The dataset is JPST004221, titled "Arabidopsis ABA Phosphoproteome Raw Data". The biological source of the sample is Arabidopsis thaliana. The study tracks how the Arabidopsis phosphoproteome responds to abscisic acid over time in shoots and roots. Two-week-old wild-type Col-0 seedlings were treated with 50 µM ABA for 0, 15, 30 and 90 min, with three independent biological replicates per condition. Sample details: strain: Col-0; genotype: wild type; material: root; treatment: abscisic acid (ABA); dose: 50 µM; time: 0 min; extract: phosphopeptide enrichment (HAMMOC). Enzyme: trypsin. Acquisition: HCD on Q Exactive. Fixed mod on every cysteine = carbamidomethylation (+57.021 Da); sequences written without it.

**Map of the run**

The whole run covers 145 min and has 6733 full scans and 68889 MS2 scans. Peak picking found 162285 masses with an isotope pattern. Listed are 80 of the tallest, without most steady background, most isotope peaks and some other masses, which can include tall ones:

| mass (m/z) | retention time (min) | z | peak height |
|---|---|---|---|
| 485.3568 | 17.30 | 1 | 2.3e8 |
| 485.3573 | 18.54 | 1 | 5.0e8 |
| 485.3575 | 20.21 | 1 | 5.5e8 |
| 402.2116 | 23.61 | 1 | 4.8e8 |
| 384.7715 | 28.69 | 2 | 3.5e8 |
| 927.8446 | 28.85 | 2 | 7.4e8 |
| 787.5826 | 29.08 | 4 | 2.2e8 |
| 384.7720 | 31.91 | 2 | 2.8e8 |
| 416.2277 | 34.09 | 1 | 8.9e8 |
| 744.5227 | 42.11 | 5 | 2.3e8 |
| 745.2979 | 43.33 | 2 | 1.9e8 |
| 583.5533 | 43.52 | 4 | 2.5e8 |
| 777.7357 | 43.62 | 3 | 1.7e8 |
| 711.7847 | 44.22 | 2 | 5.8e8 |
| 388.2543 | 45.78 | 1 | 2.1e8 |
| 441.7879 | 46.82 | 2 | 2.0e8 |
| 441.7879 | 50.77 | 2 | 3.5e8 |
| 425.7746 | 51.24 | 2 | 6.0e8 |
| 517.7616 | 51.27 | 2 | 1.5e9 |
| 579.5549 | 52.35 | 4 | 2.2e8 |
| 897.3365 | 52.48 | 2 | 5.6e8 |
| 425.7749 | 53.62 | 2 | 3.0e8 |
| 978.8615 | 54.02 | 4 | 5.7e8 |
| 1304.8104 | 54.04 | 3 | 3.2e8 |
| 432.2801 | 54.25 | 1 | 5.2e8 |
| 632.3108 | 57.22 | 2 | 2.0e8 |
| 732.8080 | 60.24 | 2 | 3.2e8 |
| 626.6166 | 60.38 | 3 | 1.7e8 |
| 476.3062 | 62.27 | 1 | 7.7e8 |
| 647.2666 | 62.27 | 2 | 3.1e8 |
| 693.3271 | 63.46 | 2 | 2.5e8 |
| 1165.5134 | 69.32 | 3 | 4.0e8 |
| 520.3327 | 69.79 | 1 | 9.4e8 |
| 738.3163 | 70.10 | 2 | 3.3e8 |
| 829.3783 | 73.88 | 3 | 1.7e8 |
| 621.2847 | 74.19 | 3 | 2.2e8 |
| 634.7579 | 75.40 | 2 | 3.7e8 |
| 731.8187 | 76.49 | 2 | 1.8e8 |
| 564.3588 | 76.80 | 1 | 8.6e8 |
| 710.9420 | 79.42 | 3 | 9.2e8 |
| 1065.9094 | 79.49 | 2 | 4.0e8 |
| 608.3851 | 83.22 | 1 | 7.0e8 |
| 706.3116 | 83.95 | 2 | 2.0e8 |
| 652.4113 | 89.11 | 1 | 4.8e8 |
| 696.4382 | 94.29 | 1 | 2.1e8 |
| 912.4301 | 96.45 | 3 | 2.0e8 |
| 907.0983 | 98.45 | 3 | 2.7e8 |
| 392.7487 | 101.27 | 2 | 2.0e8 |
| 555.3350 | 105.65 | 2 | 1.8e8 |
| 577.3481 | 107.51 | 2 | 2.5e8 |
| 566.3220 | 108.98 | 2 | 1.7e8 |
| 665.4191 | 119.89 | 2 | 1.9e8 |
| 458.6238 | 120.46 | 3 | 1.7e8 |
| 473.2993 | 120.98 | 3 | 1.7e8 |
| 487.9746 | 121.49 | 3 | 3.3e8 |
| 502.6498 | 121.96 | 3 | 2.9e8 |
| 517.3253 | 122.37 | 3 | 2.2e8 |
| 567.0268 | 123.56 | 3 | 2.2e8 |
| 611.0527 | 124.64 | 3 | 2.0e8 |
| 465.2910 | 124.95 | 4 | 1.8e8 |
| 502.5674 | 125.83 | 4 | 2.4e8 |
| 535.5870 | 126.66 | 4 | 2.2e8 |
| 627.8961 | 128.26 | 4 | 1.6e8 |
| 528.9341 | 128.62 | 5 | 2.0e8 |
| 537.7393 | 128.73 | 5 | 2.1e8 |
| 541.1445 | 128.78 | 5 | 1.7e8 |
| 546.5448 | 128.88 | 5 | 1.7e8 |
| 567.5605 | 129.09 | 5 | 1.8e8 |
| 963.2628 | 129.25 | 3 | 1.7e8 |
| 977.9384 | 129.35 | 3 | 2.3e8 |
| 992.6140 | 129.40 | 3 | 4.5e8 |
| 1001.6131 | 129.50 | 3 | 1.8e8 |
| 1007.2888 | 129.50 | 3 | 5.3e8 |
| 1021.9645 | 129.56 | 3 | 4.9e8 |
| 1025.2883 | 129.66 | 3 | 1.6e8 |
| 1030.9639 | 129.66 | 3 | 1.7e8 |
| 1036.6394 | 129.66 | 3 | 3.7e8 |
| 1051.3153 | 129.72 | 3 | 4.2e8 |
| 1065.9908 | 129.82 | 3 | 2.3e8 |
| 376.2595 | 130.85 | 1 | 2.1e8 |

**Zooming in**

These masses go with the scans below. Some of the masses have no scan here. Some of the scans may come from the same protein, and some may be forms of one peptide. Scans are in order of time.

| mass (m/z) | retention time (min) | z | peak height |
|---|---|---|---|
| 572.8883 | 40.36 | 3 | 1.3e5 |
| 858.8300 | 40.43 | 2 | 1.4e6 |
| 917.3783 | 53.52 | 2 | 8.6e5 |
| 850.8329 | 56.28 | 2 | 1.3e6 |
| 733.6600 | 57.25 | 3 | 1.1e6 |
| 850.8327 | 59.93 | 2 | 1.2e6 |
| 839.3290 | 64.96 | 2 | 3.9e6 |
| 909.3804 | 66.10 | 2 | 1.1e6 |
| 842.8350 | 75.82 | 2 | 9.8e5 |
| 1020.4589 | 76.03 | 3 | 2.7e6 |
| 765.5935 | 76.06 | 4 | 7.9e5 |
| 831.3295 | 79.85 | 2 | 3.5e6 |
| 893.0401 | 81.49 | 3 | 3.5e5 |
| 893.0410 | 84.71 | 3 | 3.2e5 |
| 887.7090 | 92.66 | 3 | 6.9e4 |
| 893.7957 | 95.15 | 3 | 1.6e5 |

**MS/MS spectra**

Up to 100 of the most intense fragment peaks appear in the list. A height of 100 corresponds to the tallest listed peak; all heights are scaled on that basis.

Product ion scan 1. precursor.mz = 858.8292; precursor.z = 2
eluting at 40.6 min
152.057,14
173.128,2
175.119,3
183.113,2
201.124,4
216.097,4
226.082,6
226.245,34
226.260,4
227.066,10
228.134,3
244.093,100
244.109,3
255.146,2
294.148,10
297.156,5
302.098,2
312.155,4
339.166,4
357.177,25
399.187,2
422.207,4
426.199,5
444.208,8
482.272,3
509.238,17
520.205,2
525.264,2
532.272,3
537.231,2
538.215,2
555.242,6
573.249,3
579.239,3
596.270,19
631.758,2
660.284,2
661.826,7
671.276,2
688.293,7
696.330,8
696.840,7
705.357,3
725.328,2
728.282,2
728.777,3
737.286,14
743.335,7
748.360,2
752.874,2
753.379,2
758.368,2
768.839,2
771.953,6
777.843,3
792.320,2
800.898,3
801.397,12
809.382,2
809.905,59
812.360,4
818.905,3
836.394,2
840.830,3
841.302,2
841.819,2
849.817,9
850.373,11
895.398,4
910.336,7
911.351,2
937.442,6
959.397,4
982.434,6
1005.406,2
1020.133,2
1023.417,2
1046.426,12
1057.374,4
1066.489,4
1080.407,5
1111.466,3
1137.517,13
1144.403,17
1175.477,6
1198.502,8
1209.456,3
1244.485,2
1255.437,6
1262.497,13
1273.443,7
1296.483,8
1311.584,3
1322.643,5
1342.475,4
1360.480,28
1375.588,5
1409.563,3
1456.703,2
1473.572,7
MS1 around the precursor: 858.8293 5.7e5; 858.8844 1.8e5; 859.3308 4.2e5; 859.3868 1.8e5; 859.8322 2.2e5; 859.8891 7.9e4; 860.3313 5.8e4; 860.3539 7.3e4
Candidate: DQLSESM(ox)S(ph)FSSQM(ox)K
Match probability: 99%
Fragment assignments: 294.148 y2; 422.207 y3; 509.238 y4; 596.270 y5; 743.335 y6; 910.336 y7; 1057.374 y8; 1144.403 y9; 1273.443 y10; 1360.480 y11; 1473.572 y12; 737.286 y12^2+; 244.093 b2; 357.177 b3; 444.208 b4; 573.249 b5; 660.284 b6; 532.272 y5-CH4SO; 579.239 y5-NH3; 725.328 y6-H2O; 812.360 y7-H3PO4; 959.397 y8-H3PO4; 1046.426 y9-H3PO4; 1080.407 y9-CH4SO; 1175.477 y10-H3PO4; 1255.437 y10-H2O; 1262.497 y11-H3PO4; 1296.483 y11-CH4SO; 1342.475 y11-H2O; 631.758 y11-H3PO4^2+; 1375.588 y12-H3PO4; 1409.563 y12-CH4SO; 688.293 y12-H3PO4^2+; 728.282 y12-H2O^2+; 728.777 y12-NH3^2+; 226.082 b2-H2O; 227.066 b2-NH3; 339.166 b3-H2O; 426.199 b4-H2O; 555.242 b5-H2O; 1023.417 b9-H3PO4; 216.097 a2; 849.817 prec-H2O^2+; 173.128 internal LS-CO; 183.113 internal LS-H2O; 201.124 internal LS

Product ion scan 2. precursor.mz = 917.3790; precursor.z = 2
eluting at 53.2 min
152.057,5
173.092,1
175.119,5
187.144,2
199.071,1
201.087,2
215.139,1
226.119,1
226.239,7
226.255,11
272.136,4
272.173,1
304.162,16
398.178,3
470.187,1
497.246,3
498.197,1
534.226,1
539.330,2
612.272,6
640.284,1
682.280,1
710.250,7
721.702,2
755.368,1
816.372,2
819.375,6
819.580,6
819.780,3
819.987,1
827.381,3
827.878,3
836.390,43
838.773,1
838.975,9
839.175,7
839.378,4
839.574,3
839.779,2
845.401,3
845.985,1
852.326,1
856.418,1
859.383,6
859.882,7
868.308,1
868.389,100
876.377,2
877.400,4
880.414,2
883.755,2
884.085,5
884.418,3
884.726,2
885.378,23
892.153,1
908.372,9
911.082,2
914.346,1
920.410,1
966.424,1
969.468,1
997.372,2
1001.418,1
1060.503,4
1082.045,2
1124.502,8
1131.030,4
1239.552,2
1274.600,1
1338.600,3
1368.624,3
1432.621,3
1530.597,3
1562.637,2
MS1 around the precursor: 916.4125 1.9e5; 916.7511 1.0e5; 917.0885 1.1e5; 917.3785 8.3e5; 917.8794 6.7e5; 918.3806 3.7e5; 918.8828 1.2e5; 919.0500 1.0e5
Candidate: RDGS(ph)VDGFTPM(ox)GVDER
Match probability: 99%
Fragment assignments: 175.119 y1; 304.162 y2; 819.375 y7; 920.410 y8; 1124.502 y10; 1239.552 y11; 1338.600 y12; 1562.637 y14; 272.136 b2; 710.250 b6; 914.346 b8; 1530.597 b14; 755.368 y7-CH4SO; 856.418 y8-CH4SO; 1060.503 y10-CH4SO; 1274.600 y12-CH4SO; 398.178 b4-H3PO4; 497.246 b5-H3PO4; 612.272 b6-H3PO4; 816.372 b8-H3PO4; 997.372 b9-H2O; 1432.621 b14-H3PO4; 868.389 prec-H3PO4^2+; 885.378 prec-CH4SO^2+; 908.372 prec-H2O^2+

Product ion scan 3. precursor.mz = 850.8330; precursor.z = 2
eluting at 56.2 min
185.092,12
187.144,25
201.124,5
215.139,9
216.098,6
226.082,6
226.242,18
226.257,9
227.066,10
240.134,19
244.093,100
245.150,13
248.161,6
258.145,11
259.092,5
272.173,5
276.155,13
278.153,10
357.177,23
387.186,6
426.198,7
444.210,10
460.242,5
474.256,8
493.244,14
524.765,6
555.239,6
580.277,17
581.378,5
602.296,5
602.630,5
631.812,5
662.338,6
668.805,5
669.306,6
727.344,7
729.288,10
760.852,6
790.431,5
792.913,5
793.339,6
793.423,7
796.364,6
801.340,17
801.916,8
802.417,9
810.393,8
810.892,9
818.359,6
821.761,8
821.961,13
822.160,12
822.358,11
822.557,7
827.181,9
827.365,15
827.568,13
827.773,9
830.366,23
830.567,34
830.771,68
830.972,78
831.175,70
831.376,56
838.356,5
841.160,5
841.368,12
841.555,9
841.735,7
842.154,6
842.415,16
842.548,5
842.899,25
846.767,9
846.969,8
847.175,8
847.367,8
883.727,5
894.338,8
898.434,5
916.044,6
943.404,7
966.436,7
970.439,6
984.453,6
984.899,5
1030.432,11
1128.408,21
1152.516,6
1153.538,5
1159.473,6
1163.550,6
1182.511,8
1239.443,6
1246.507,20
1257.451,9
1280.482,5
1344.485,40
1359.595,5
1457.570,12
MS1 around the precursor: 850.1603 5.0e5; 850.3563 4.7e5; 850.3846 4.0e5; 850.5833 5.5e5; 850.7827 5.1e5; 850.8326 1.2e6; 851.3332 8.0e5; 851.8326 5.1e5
Relative to scan 1, this peptide measures about 15.99 Da lighter. Shared peaks include scan 1's b2, b3 and b4. Shifted by that mass: that scan's y2 to 278.153, y4 to 493.244, y5 to 580.277, y6 to 727.344, y7 to 894.338.
Candidate: DQLSESM(ox)S(ph)FSSQMK
Match probability: 98%
Fragment assignments: 278.153 y2; 493.244 y4; 580.277 y5; 727.344 y6; 894.338 y7; 1128.408 y9; 1257.451 y10; 1344.485 y11; 1457.570 y12; 729.288 y12^2+; 244.093 b2; 357.177 b3; 444.210 b4; 796.364 y7-H3PO4; 943.404 y8-H3PO4; 1030.432 y9-H3PO4; 1159.473 y10-H3PO4; 1239.443 y10-H2O; 1246.507 y11-H3PO4; 1280.482 y11-CH4SO; 1359.595 y12-H3PO4; 226.082 b2-H2O; 227.066 b2-NH3; 426.198 b4-H2O; 555.239 b5-H2O; 216.098 a2

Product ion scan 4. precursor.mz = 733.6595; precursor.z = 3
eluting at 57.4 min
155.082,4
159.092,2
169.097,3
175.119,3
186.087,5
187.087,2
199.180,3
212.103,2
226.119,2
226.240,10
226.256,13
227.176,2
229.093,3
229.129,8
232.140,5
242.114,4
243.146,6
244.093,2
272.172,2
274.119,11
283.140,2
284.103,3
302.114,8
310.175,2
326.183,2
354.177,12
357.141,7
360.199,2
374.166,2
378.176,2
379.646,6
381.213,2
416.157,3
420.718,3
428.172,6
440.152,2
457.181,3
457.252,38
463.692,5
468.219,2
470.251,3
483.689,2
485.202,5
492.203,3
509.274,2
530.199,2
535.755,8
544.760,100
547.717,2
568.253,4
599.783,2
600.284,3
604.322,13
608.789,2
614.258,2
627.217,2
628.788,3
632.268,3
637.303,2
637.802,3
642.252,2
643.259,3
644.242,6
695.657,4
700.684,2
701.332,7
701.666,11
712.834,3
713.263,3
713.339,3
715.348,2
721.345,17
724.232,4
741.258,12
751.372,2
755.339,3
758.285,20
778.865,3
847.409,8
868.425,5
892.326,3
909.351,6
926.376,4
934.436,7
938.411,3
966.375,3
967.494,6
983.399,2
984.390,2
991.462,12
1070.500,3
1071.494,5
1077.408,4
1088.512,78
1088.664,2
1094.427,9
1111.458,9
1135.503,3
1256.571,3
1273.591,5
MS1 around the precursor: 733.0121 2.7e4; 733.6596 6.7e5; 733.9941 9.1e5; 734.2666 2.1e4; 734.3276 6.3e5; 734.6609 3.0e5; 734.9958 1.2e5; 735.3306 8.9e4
Candidate: DWNNNNPAGQPGSDQFPQGR
Match probability: 99%
Fragment assignments: 175.119 y1; 232.140 y2; 360.199 y3; 457.252 y4; 229.129 y4^2+; 604.322 y5; 847.409 y7; 934.436 y8; 991.462 y9; 1088.512 y10; 544.760 y10^2+; 608.789 y11^2+; 1273.591 y12; 637.303 y12^2+; 721.345 y14^2+; 302.114 b2; 416.157 b3; 530.199 b4; 644.242 b5; 758.285 b6; 926.376 b8; 983.399 b9; 1111.458 b10; 715.348 y6-NH3; 1070.500 y10-H2O; 1071.494 y10-NH3; 535.755 y10-H2O^2+; 599.783 y11-H2O^2+; 1256.571 y12-NH3; 628.788 y12-NH3^2+; 712.834 y14-NH3^2+; 284.103 b2-H2O; 627.217 b5-NH3; 741.258 b6-NH3; 909.351 b8-NH3; 966.375 b9-NH3; 1094.427 b10-NH3; 274.119 a2; 155.082 internal PG; 169.097 internal PA; 186.087 internal GQ; 212.103 internal NP; 226.119 internal QP; 229.093 internal NN; 242.114 internal PGS; 244.093 internal DQ; 283.140 internal NPA; 354.177 internal PAGQ; 357.141 internal PGSD; 457.181 internal NNNN; 485.202 internal PGSDQ; 632.268 internal PGSDQF; 159.092 W immonium; 600.284 y11-H2O^2+ isotope; 637.802 y12^2+ isotope; 713.339 y14-NH3^2+ isotope

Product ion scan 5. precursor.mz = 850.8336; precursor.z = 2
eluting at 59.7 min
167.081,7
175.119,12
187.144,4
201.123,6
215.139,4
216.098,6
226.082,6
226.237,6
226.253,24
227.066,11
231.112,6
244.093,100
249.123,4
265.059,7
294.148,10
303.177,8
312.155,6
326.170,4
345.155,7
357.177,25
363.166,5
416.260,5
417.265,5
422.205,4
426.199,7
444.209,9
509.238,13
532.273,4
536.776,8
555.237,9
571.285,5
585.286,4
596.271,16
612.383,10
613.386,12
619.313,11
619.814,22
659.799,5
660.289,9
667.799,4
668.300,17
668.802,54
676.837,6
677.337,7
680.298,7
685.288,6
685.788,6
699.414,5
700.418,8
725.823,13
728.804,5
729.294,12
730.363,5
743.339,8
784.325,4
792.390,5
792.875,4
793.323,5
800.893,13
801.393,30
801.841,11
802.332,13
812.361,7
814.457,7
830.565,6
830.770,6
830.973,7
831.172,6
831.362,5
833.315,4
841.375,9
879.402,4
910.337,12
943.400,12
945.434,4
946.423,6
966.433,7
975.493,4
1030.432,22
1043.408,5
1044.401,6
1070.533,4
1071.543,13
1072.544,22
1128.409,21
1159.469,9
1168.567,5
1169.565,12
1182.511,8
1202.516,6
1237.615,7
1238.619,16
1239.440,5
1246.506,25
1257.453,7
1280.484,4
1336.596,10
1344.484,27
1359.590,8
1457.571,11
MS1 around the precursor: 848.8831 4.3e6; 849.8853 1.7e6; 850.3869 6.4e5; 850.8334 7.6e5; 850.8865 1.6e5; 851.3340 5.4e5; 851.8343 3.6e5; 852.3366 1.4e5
The same precursor as scan 3, but 4 min later. A modification may sit on another residue here, which would move the fragments between the two sites. Recurring here: that scan's b2, b3, b4, y9, y10, y11, y12 and y12^2+.
Candidate: DQLSESMS(ph)FSSQM(ox)K
Match probability: 99%
Fragment assignments: 294.148 y2; 422.205 y3; 509.238 y4; 596.271 y5; 743.339 y6; 910.337 y7; 1128.409 y9; 1257.453 y10; 1344.484 y11; 1457.571 y12; 729.294 y12^2+; 793.323 y13^2+; 244.093 b2; 357.177 b3; 444.209 b4; 660.289 b6; 532.273 y5-CH4SO; 812.361 y7-H3PO4; 943.400 y8-H3PO4; 1030.432 y9-H3PO4; 1159.469 y10-H3PO4; 1239.440 y10-H2O; 1246.506 y11-H3PO4; 1280.484 y11-CH4SO; 1359.590 y12-H3PO4; 680.298 y12-H3PO4^2+; 226.082 b2-H2O; 227.066 b2-NH3; 426.199 b4-H2O; 555.237 b5-H2O; 216.098 a2; 801.841 prec-H3PO4^2+; 201.123 internal LS

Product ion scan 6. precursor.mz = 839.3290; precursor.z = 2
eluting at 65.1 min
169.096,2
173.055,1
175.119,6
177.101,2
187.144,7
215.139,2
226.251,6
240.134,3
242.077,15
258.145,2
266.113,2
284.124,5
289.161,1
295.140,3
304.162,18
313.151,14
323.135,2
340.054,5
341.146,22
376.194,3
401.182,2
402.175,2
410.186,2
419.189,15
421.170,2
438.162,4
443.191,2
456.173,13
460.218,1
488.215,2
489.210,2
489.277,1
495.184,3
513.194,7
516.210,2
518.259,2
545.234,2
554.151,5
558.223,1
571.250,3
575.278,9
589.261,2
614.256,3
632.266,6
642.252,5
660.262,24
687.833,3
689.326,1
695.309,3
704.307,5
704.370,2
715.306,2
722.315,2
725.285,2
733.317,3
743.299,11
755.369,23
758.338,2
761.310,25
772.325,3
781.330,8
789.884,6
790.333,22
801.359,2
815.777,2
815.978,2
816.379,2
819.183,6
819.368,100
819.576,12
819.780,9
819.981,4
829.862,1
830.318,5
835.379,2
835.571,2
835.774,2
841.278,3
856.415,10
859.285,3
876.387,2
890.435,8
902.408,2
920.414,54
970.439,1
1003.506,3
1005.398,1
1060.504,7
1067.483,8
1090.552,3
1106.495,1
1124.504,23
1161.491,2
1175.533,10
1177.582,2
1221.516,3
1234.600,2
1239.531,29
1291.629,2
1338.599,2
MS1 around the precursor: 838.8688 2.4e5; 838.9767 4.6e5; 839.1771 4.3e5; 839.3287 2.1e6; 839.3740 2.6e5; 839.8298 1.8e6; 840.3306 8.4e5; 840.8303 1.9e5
Relative to scan 2, the neutral mass is about 156.10 Da lighter. Shared peaks include that scan's y1, y2, y7, y8, y10, y11 and y12. Shifted by that mass: that scan's b6 to 554.151 (b5 here).
Candidate: DGS(ph)VDGFTPM(ox)GVDER
Match probability: 99%
Fragment assignments: 175.119 y1; 304.162 y2; 419.189 y3; 518.259 y4; 575.278 y5; 722.315 y6; 819.368 y7; 410.186 y7^2+; 920.414 y8; 1067.483 y9; 1124.504 y10; 1239.531 y11; 1338.599 y12; 173.055 b2; 340.054 b3; 554.151 b5; 859.285 b8; 401.182 y3-H2O; 704.307 y6-H2O; 755.369 y7-CH4SO; 801.359 y7-H2O; 856.415 y8-CH4SO; 902.408 y8-H2O; 1060.504 y10-CH4SO; 1106.495 y10-H2O; 1175.533 y11-CH4SO; 1221.516 y11-H2O; 242.077 b3-H3PO4; 341.146 b4-H3PO4; 456.173 b5-H3PO4; 513.194 b6-H3PO4; 660.262 b7-H3PO4; 761.310 b8-H3PO4; 841.278 b8-H2O; 1005.398 b10-H3PO4; 1161.491 b12-H3PO4; 790.333 prec-H3PO4^2+; 830.318 prec-H2O^2+; 421.170 internal DGFT; 516.210 internal PM(ox)GVD

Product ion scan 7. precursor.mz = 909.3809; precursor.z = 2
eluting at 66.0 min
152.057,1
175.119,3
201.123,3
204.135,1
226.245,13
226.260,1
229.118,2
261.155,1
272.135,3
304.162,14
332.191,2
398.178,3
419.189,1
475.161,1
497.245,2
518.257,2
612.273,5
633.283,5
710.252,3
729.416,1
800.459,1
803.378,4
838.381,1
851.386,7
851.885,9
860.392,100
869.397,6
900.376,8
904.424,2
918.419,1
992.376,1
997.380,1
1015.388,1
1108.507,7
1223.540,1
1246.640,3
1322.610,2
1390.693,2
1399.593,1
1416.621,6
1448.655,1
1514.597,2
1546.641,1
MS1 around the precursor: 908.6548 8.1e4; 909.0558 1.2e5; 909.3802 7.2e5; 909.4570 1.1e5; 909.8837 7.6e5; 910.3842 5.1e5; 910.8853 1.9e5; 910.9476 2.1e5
Against scan 2, this peptide measures about 16.00 Da lighter. Shared peaks include scan 2's b2, b6, y1 and y2. Shifted by that mass: that scan's b14 to 1514.597, y7 to 803.378, y8 to 904.424, y10 to 1108.507, y11 to 1223.540.
Candidate: RDGS(ph)VDGFTPMGVDER
Match probability: 99%
Fragment assignments: 175.119 y1; 304.162 y2; 419.189 y3; 518.257 y4; 803.378 y7; 904.424 y8; 1108.507 y10; 1223.540 y11; 612.273 y11^2+; 1322.610 y12; 1546.641 y14; 272.135 b2; 710.252 b6; 1015.388 b9; 1514.597 b14; 1448.655 y14-H3PO4; 398.178 b4-H3PO4; 497.245 b5-H3PO4; 997.380 b9-H2O; 1416.621 b14-H3PO4; 860.392 prec-H3PO4^2+; 900.376 prec-H2O^2+

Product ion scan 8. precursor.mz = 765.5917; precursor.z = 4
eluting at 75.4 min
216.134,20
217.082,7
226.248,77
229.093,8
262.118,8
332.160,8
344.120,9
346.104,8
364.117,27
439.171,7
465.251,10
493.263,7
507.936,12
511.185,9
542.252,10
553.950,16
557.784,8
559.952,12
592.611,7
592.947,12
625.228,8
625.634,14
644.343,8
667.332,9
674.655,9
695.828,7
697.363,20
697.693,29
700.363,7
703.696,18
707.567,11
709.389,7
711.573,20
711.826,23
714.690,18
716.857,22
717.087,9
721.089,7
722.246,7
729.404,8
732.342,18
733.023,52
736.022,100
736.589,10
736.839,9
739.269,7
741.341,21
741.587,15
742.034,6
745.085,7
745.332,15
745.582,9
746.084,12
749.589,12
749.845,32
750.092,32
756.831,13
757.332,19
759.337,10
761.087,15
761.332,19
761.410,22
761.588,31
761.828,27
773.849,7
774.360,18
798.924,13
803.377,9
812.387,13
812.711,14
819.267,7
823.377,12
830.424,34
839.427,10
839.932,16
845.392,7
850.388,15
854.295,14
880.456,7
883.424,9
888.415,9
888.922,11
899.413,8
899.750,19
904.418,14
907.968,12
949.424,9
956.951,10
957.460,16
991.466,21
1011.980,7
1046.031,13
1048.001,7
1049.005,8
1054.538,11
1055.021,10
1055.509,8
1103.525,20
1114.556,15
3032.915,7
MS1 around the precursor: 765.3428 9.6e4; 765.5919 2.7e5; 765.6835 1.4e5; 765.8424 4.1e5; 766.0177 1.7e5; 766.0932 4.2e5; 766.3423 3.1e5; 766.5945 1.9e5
Candidate: TDM(ox)FNNDPSFVSS(ph)PHSTGIPGSM(ox)RPLR
Match probability: 75%
Runners-up: TDM(ox)FNNDPSFVS(ph)SPHSTGIPGSM(ox)RPLR (confidence 25%)
The doubt is over which residue is modified.
Fragment assignments (top candidate): 465.251 y8^2+; 644.343 y12^2+; 507.936 y14^3+; 888.415 y16^2+; 592.611 y16^3+; 625.634 y17^3+; 674.655 y18^3+; 1103.525 y20^2+; 736.022 y20^3+; 774.360 y21^3+; 850.388 y23^3+; 899.413 y24^3+; 711.573 y25^4+; 217.082 b2; 364.117 b3; 511.185 b4; 625.228 b5; 739.269 b6; 854.295 b7; 839.427 y16-H3PO4^2+; 1054.538 y20-H3PO4^2+; 346.104 b3-H2O; 722.246 b6-NH3; 749.589 prec-CH4SO^4+; 761.087 prec-H2O^4+; 761.332 prec-NH3^4+; 332.160 internal PSF; 344.120 internal NND; 592.947 y16^3+ isotope; 711.826 y25^4+ isotope; 749.845 prec-CH4SO^4+ isotope; 750.092 prec-CH4SO^4+ 2nd isotope; 761.588 prec-NH3^4+ isotope; 839.932 y16-H3PO4^2+ isotope; 888.922 y16^2+ isotope; 899.750 y24^3+ isotope

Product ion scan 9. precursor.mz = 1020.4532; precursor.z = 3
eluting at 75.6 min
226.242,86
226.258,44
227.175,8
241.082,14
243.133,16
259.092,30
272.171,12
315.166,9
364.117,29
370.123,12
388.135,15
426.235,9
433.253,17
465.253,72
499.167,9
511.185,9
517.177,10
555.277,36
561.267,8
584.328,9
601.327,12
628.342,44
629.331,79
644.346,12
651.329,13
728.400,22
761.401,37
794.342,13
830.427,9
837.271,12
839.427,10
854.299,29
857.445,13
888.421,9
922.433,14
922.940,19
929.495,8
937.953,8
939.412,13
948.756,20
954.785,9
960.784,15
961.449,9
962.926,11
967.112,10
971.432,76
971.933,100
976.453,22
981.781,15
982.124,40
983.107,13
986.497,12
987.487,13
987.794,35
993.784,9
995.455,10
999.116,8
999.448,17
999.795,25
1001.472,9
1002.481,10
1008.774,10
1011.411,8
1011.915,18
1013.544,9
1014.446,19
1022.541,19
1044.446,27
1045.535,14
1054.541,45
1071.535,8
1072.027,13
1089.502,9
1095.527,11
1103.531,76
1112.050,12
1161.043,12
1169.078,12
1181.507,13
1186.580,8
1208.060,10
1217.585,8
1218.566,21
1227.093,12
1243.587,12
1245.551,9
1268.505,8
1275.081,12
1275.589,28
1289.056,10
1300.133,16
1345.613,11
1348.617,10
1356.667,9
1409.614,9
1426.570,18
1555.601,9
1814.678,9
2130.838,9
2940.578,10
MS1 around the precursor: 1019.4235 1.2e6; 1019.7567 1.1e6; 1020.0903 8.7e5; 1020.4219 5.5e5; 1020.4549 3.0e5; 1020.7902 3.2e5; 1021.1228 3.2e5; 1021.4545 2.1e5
Candidate: TDM(ox)FNNDPSFVSS(ph)PHSTGIPGSM(ox)RPLR
Match probability: 70%
Runners-up: TDM(ox)FNNDPSFVS(ph)SPHSTGIPGSM(ox)RPLR (confidence 20%)
The doubt is over which residue is modified.
Fragment assignments (top candidate): 929.495 y8; 465.253 y8^2+; 644.346 y12^2+; 761.401 y14^2+; 888.421 y16^2+; 937.953 y17^2+; 1103.531 y20^2+; 1161.043 y21^2+; 1275.081 y23^2+; 1348.617 y24^2+; 364.117 b3; 511.185 b4; 854.299 b7; 2130.838 b19; 433.253 y8-CH4SO^2+; 839.427 y16-H3PO4^2+; 1002.481 y18-H2O^2+; 1054.541 y20-H3PO4^2+; 1071.535 y20-CH4SO^2+; 1112.050 y21-H3PO4^2+; 1169.078 y22-H3PO4^2+; 837.271 b7-NH3; 1289.056 b24-H3PO4^2+; 987.794 prec-H3PO4^3+; 999.116 prec-CH4SO^3+; 1014.446 prec-H2O^3+; 999.448 prec-CH4SO^3+ isotope; 1072.027 y20-CH4SO^2+ isotope; 1275.589 y23^2+ isotope

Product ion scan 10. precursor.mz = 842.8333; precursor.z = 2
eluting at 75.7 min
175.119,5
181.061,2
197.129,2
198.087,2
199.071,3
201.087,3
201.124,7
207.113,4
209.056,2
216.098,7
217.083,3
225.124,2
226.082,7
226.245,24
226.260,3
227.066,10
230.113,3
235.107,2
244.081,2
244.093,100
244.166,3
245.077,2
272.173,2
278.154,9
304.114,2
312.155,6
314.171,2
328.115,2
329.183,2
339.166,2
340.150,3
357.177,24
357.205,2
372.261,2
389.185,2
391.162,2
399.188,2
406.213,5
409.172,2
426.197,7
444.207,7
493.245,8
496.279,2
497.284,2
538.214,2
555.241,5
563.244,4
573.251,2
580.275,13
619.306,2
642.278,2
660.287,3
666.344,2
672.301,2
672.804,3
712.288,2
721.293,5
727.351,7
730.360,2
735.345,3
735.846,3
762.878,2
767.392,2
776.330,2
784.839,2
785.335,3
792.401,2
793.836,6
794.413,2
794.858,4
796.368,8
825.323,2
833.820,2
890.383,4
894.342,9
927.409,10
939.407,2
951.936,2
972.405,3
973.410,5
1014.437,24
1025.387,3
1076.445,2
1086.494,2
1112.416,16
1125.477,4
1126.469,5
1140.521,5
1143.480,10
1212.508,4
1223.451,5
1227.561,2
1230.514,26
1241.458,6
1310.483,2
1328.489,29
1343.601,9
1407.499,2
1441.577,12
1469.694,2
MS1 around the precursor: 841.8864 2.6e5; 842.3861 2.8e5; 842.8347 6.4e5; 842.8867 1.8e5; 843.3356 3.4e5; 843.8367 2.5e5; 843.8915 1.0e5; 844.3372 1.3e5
Compared with scan 3, the neutral mass is about 16.00 Da lighter. Recurring here: scan 3's b2, b3, b4, y2, y4, y5, y6 and y7. Moved by the same mass, divided by the ion's charge: that scan's y9 to 1112.416, y10 to 1241.458, y11 to 1328.489, y12 to 1441.577, y12^2+ to 721.293.
Candidate: DQLSESMS(ph)FSSQMK
Match probability: 99%
Fragment assignments: 278.154 y2; 406.213 y3; 493.245 y4; 580.275 y5; 727.351 y6; 894.342 y7; 1025.387 y8; 1112.416 y9; 1241.458 y10; 1328.489 y11; 1441.577 y12; 721.293 y12^2+; 244.093 b2; 357.177 b3; 444.207 b4; 573.251 b5; 660.287 b6; 1407.499 b12; 389.185 y3-NH3; 563.244 y5-NH3; 796.368 y7-H3PO4; 927.409 y8-H3PO4; 1014.437 y9-H3PO4; 1143.480 y10-H3PO4; 1223.451 y10-H2O; 1230.514 y11-H3PO4; 1310.483 y11-H2O; 1343.601 y12-H3PO4; 672.301 y12-H3PO4^2+; 712.288 y12-H2O^2+; 226.082 b2-H2O; 227.066 b2-NH3; 339.166 b3-H2O; 340.150 b3-NH3; 426.197 b4-H2O; 555.241 b5-H2O; 642.278 b6-H2O; 216.098 a2; 329.183 a3; 833.820 prec-H2O^2+; 199.071 internal SE-H2O; 201.124 internal LS; 207.113 internal FS-CO; 217.083 internal SE; 235.107 internal FS; 304.114 internal SES; 672.804 y12-H3PO4^2+ isotope

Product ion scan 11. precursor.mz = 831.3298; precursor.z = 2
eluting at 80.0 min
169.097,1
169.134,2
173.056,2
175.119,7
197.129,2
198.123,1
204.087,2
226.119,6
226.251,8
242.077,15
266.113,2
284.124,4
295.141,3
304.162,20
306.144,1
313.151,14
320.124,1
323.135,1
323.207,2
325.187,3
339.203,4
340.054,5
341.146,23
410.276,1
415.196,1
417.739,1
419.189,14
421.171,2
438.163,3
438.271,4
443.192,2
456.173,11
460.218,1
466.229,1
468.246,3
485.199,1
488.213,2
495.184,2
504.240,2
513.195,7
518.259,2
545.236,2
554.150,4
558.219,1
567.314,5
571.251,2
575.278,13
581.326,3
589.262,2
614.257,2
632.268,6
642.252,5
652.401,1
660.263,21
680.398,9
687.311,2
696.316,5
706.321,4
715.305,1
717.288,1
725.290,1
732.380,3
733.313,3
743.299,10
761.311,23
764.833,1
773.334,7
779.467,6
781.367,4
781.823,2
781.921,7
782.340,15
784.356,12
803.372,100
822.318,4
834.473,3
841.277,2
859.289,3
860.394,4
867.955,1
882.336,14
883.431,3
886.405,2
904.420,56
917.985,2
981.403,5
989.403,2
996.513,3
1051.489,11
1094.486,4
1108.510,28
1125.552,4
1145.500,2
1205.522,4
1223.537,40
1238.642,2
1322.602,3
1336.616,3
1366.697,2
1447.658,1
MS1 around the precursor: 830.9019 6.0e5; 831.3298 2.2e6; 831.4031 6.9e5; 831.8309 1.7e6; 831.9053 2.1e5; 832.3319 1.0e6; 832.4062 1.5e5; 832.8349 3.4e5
Against scan 6, the neutral mass is about 16.00 Da lighter. Shared peaks include that scan's b3, b5, b8, y1, y2, y3, y4 and y5. Shifted by that mass: scan 6's y6 to 706.321, y7 to 803.372, y8 to 904.420, y9 to 1051.489, y10 to 1108.510.
Candidate: DGS(ph)VDGFTPMGVDER
Match probability: 99%
Fragment assignments: 175.119 y1; 304.162 y2; 419.189 y3; 518.259 y4; 575.278 y5; 706.321 y6; 803.372 y7; 904.420 y8; 1051.489 y9; 1108.510 y10; 1223.537 y11; 1322.602 y12; 173.056 b2; 340.054 b3; 554.150 b5; 859.289 b8; 886.405 y8-H2O; 1205.522 y11-H2O; 696.316 y13-H3PO4^2+; 242.077 b3-H3PO4; 341.146 b4-H3PO4; 456.173 b5-H3PO4; 513.195 b6-H3PO4; 660.263 b7-H3PO4; 761.311 b8-H3PO4; 841.277 b8-H2O; 989.403 b10-H3PO4; 1145.500 b12-H3PO4; 782.340 prec-H3PO4^2+; 822.318 prec-H2O^2+; 306.144 internal GFT; 320.124 internal DGF; 421.171 internal DGFT

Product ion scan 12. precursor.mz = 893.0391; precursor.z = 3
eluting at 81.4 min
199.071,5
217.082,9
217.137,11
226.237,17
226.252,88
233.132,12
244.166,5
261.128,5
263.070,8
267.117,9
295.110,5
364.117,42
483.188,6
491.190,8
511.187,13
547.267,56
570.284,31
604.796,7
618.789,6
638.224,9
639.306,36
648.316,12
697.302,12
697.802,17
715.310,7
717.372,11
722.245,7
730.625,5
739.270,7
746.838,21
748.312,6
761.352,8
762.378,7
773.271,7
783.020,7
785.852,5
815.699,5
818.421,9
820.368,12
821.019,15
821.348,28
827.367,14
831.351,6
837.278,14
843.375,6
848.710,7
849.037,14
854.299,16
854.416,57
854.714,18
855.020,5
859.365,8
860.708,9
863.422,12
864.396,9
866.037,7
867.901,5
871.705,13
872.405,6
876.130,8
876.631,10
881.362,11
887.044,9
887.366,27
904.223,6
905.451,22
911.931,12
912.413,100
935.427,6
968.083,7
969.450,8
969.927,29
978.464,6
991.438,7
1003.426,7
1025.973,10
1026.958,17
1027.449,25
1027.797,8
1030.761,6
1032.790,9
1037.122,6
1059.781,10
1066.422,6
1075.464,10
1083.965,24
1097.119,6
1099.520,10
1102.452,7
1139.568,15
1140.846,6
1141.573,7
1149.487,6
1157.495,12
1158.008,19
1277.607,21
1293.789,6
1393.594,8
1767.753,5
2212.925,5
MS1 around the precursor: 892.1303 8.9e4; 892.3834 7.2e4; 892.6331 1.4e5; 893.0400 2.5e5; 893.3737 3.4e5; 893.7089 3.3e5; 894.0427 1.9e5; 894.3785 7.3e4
Candidate: TDM(ox)FNNDPSFVSS(ph)PHSTGIPGSMR
Match probability: 95%
Fragment assignments: 547.267 y5; 717.372 y7; 818.421 y8; 905.451 y9; 1139.568 y11; 570.284 y11^2+; 1393.594 y13; 697.302 y13^2+; 746.838 y14^2+; 820.368 y15^2+; 912.413 y17^2+; 969.927 y18^2+; 1083.965 y20^2+; 1157.495 y21^2+; 821.019 y22^3+; 217.082 b2; 364.117 b3; 511.187 b4; 739.270 b6; 854.299 b7; 604.796 y12-H3PO4^2+; 648.316 y13-H3PO4^2+; 863.422 y17-H3PO4^2+; 1075.464 y20-NH3^2+; 199.071 b2-H2O; 722.245 b6-NH3; 837.278 b7-NH3; 881.362 b16-H3PO4^2+; 483.188 a4; 871.705 prec-CH4SO^3+; 887.044 prec-H2O^3+; 887.366 prec-NH3^3+; 263.070 internal DM(ox); 267.117 internal M(ox)F-CO; 295.110 internal M(ox)F; 491.190 internal FNND; 697.802 y13^2+ isotope; 821.348 y22^3+ isotope

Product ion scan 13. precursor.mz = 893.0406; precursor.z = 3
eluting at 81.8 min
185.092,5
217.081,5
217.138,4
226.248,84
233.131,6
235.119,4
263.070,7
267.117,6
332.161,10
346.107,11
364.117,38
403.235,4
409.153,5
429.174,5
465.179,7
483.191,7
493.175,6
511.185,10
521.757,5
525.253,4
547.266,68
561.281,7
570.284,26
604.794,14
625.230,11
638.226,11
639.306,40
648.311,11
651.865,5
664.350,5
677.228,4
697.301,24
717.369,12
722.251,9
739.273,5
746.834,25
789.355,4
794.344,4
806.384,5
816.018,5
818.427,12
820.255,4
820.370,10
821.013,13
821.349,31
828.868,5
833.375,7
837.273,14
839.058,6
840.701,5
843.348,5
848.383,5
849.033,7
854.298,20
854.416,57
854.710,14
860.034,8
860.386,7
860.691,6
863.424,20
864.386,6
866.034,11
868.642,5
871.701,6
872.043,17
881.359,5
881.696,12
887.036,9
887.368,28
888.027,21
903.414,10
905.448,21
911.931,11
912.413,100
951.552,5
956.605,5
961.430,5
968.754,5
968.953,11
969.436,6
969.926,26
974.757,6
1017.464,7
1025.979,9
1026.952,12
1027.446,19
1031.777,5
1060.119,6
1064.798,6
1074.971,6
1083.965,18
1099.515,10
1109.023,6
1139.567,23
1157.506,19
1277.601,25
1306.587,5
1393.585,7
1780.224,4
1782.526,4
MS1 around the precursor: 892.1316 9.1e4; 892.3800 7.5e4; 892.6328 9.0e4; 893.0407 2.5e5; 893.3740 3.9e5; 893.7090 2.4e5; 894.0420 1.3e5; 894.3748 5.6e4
Same precursor as scan 12 and at about the same time. The peaks in common include scan 12's y13^2+, y14^2+, y15^2+, y17^2+, y18^2+, y20^2+, y21^2+ and y22^3+.
Candidate: TDM(ox)FNNDPSFVSS(ph)PHSTGIPGSMR
Match probability: 95%
Fragment assignments: 547.266 y5; 717.369 y7; 818.427 y8; 905.448 y9; 521.757 y10^2+; 1139.567 y11; 570.284 y11^2+; 1393.585 y13; 697.301 y13^2+; 746.834 y14^2+; 820.370 y15^2+; 912.413 y17^2+; 969.926 y18^2+; 1026.952 y19^2+; 1083.965 y20^2+; 1157.506 y21^2+; 821.013 y22^3+; 217.081 b2; 364.117 b3; 511.185 b4; 625.230 b5; 739.273 b6; 854.298 b7; 561.281 y11-H2O^2+; 604.794 y12-H3PO4^2+; 648.311 y13-H3PO4^2+; 863.424 y17-H3PO4^2+; 903.414 y17-H2O^2+; 1074.971 y20-H2O^2+; 346.107 b3-H2O; 493.175 b4-H2O; 722.251 b6-NH3; 837.273 b7-NH3; 881.359 b16-H3PO4^2+; 483.191 a4; 860.386 prec-H3PO4^3+; 887.036 prec-H2O^3+; 887.368 prec-NH3^3+; 185.092 internal PS; 235.119 internal PH; 263.070 internal DM(ox); 332.161 internal PSF; 409.153 internal M(ox)FN; 821.349 y22^3+ isotope; 1027.446 y19^2+ isotope

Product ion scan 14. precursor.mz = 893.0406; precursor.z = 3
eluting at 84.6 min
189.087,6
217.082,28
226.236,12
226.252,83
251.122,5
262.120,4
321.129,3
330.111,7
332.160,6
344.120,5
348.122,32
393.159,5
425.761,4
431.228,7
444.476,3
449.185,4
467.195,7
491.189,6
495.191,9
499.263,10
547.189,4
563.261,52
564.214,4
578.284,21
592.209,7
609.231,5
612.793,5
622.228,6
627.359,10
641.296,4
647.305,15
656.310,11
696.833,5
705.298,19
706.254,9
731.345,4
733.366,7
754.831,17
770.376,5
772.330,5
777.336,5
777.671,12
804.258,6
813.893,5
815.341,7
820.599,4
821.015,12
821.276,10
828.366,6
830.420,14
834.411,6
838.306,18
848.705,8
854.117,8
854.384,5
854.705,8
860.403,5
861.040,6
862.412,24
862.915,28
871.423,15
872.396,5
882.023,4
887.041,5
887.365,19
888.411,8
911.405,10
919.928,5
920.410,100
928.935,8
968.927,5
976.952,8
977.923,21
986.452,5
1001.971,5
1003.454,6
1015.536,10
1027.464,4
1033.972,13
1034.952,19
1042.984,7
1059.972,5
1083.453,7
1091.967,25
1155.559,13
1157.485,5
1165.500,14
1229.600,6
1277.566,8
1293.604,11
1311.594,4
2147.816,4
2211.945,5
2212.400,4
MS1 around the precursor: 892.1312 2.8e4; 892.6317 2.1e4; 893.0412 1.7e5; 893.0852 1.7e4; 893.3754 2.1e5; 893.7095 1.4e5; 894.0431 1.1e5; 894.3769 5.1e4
Candidate: TDMFNNDPSFVSS(ph)PHSTGIPGSM(ox)R
Match probability: 98%
Fragment assignments: 563.261 y5; 733.366 y7; 834.411 y8; 1155.559 y11; 578.284 y11^2+; 705.298 y13^2+; 754.831 y14^2+; 828.366 y15^2+; 920.410 y17^2+; 977.923 y18^2+; 1034.952 y19^2+; 1091.967 y20^2+; 1165.500 y21^2+; 777.336 y21^3+; 821.015 y22^3+; 217.082 b2; 348.122 b3; 495.191 b4; 609.231 b5; 838.306 b7; 449.185 y4-NH3; 499.263 y5-CH4SO; 612.793 y12-H3PO4^2+; 656.310 y13-H3PO4^2+; 871.423 y17-H3PO4^2+; 888.411 y17-CH4SO^2+; 911.405 y17-H2O^2+; 928.935 y18-H3PO4^2+; 1042.984 y20-H3PO4^2+; 1059.972 y20-CH4SO^2+; 1083.453 y20-NH3^2+; 330.111 b3-H2O; 592.209 b5-NH3; 706.254 b6-NH3; 821.276 b7-NH3; 189.087 a2; 467.195 a4; 887.041 prec-H2O^3+; 887.365 prec-NH3^3+; 262.120 internal FN; 332.160 internal PSF; 344.120 internal NND; 393.159 internal MFN; 431.228 internal PSFV; 491.189 internal FNND; 777.671 y21^3+ isotope

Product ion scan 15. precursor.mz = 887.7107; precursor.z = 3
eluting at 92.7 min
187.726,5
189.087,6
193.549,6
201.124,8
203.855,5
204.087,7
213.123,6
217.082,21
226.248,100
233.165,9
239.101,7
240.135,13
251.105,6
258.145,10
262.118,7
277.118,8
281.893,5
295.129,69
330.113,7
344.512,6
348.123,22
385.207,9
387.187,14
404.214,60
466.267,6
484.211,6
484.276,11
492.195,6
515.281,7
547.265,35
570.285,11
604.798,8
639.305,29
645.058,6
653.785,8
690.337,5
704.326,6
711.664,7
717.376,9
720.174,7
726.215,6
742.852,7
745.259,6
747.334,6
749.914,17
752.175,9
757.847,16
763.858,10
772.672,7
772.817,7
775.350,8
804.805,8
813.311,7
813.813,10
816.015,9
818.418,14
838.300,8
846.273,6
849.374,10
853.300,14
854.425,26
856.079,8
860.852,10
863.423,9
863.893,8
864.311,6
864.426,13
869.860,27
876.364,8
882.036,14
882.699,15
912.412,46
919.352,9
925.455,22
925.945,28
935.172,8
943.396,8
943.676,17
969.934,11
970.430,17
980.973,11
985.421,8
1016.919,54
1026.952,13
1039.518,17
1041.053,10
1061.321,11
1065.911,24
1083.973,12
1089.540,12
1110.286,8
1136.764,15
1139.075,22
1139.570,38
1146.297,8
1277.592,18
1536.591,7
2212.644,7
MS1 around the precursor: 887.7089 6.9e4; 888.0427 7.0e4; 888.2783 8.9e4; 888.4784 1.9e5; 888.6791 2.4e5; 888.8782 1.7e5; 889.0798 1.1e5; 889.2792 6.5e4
Compared with scan 12, the neutral mass is about 15.99 Da lighter. Recurring here: that scan's y5, y7, y8, y11, y11^2+, y17^2+, y18^2+ and y20^2+. Shifted by that mass: scan 12's b3 to 348.123, b7 to 838.300.
Candidate: TDMFNNDPSFVSS(ph)PHSTGIPGSMR
Match probability: 98%
Fragment assignments: 547.265 y5; 717.376 y7; 818.418 y8; 1139.570 y11; 570.285 y11^2+; 653.785 y12^2+; 863.893 y16^2+; 912.412 y17^2+; 969.934 y18^2+; 1026.952 y19^2+; 1083.973 y20^2+; 217.082 b2; 348.123 b3; 838.300 b7; 604.798 y12-H3PO4^2+; 863.423 y17-H3PO4^2+; 330.113 b3-H2O; 189.087 a2; 882.036 prec-NH3^3+; 970.430 y18^2+ isotope

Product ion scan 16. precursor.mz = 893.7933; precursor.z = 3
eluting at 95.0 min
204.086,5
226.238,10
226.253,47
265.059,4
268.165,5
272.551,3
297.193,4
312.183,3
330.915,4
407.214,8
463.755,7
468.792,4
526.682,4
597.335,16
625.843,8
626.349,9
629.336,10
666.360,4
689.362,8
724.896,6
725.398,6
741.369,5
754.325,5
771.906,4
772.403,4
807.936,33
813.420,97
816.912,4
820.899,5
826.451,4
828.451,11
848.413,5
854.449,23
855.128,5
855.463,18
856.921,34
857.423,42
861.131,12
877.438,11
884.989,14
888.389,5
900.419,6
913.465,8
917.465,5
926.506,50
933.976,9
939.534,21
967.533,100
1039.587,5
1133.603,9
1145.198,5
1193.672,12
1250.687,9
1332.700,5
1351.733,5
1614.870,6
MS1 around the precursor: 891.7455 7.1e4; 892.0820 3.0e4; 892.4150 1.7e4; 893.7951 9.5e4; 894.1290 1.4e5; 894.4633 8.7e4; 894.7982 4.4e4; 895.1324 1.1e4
Candidate: RPSANGTGILPS(ph)PTGPGILPSPAQGTR
Match probability: 45%
Runners-up: RPSANGTGLLPS(ph)PTGPGILPSPAQGTR (confidence 45%)
These differ only by I and L, which have the same mass.
Fragment assignments (top candidate): 629.336 y6; 813.420 y8; 407.214 y8^2+; 926.506 y9; 463.755 y9^2+; 1039.587 y10; 1193.672 y12; 597.335 y12^2+; 1250.687 y13; 625.843 y13^2+; 1351.733 y14; 724.896 y15^2+; 856.921 y17^2+; 913.465 y18^2+; 741.369 b8; 854.449 b9; 967.533 b10; 820.899 b17^2+; 877.438 b18^2+; 933.976 b19^2+; 1614.870 y17-H3PO4; 807.936 y17-H3PO4^2+; 848.413 y17-NH3^2+; 1133.603 b12-H3PO4; 666.360 b14-H3PO4^2+; 771.906 b17-H3PO4^2+; 828.451 b18-H3PO4^2+; 884.989 b19-H3PO4^2+; 826.451 a9; 939.534 a10; 861.131 prec-H3PO4^3+; 265.059 internal PS(ph); 268.165 internal PGI; 626.349 y13^2+ isotope; 725.398 y15^2+ isotope; 772.403 b17-H3PO4^2+ isotope; 857.423 y17^2+ isotope

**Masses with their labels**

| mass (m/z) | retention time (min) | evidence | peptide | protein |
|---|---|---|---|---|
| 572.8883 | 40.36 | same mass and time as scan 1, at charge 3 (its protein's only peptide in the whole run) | DQLSESM(ox)S(ph)FSSQM(ox)K | 1,4-alpha-glucan branching enzyme (A0A7G2F5C1) (rests on one peptide) |
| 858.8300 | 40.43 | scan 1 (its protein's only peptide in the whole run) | DQLSESM(ox)S(ph)FSSQM(ox)K | 1,4-alpha-glucan branching enzyme (A0A7G2F5C1) (rests on one peptide) |
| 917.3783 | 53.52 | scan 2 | RDGS(ph)VDGFTPM(ox)GVDER | FPA |
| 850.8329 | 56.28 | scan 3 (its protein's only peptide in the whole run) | DQLSESM(ox)S(ph)FSSQMK | 1,4-alpha-glucan branching enzyme (A0A7G2F5C1) (rests on one peptide) |
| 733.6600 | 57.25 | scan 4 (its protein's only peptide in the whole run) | DWNNNNPAGQPGSDQFPQGR | MORF1 (A0A178V370) (rests on one peptide) |
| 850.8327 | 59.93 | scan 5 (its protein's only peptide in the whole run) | DQLSESMS(ph)FSSQM(ox)K | 1,4-alpha-glucan branching enzyme (A0A7G2F5C1) (rests on one peptide) |
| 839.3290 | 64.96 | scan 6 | DGS(ph)VDGFTPM(ox)GVDER | FPA |
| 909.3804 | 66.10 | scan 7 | RDGS(ph)VDGFTPMGVDER | FPA |
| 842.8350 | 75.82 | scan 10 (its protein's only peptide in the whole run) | DQLSESMS(ph)FSSQMK | 1,4-alpha-glucan branching enzyme (A0A7G2F5C1) (rests on one peptide) |
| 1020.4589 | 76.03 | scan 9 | TDM(ox)FNNDPSFVSS(ph)PHSTGIPGSM(ox)RPLR (site uncertain) | FPA |
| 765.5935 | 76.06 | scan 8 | TDM(ox)FNNDPSFVSS(ph)PHSTGIPGSM(ox)RPLR (site uncertain) | FPA |
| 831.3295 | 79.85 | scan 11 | DGS(ph)VDGFTPMGVDER | FPA |
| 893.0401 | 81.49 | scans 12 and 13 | TDM(ox)FNNDPSFVSS(ph)PHSTGIPGSMR | FPA |
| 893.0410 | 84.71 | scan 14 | TDMFNNDPSFVSS(ph)PHSTGIPGSM(ox)R | FPA |
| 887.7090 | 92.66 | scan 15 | TDMFNNDPSFVSS(ph)PHSTGIPGSMR | FPA |
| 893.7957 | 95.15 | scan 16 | RPSANGTGILPS(ph)PTGPGILPSPAQGTR (I or L uncertain) | FPA |

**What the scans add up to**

- Scans 2, 6, 7, 8, 9, 11, 12, 13, 14, 15 and 16: 5 peptides of Flowering time control protein FPA (FPA, Q8LPQ9). These scans cover residues 301-327, 351-377 and 404-419 of its 901 residues.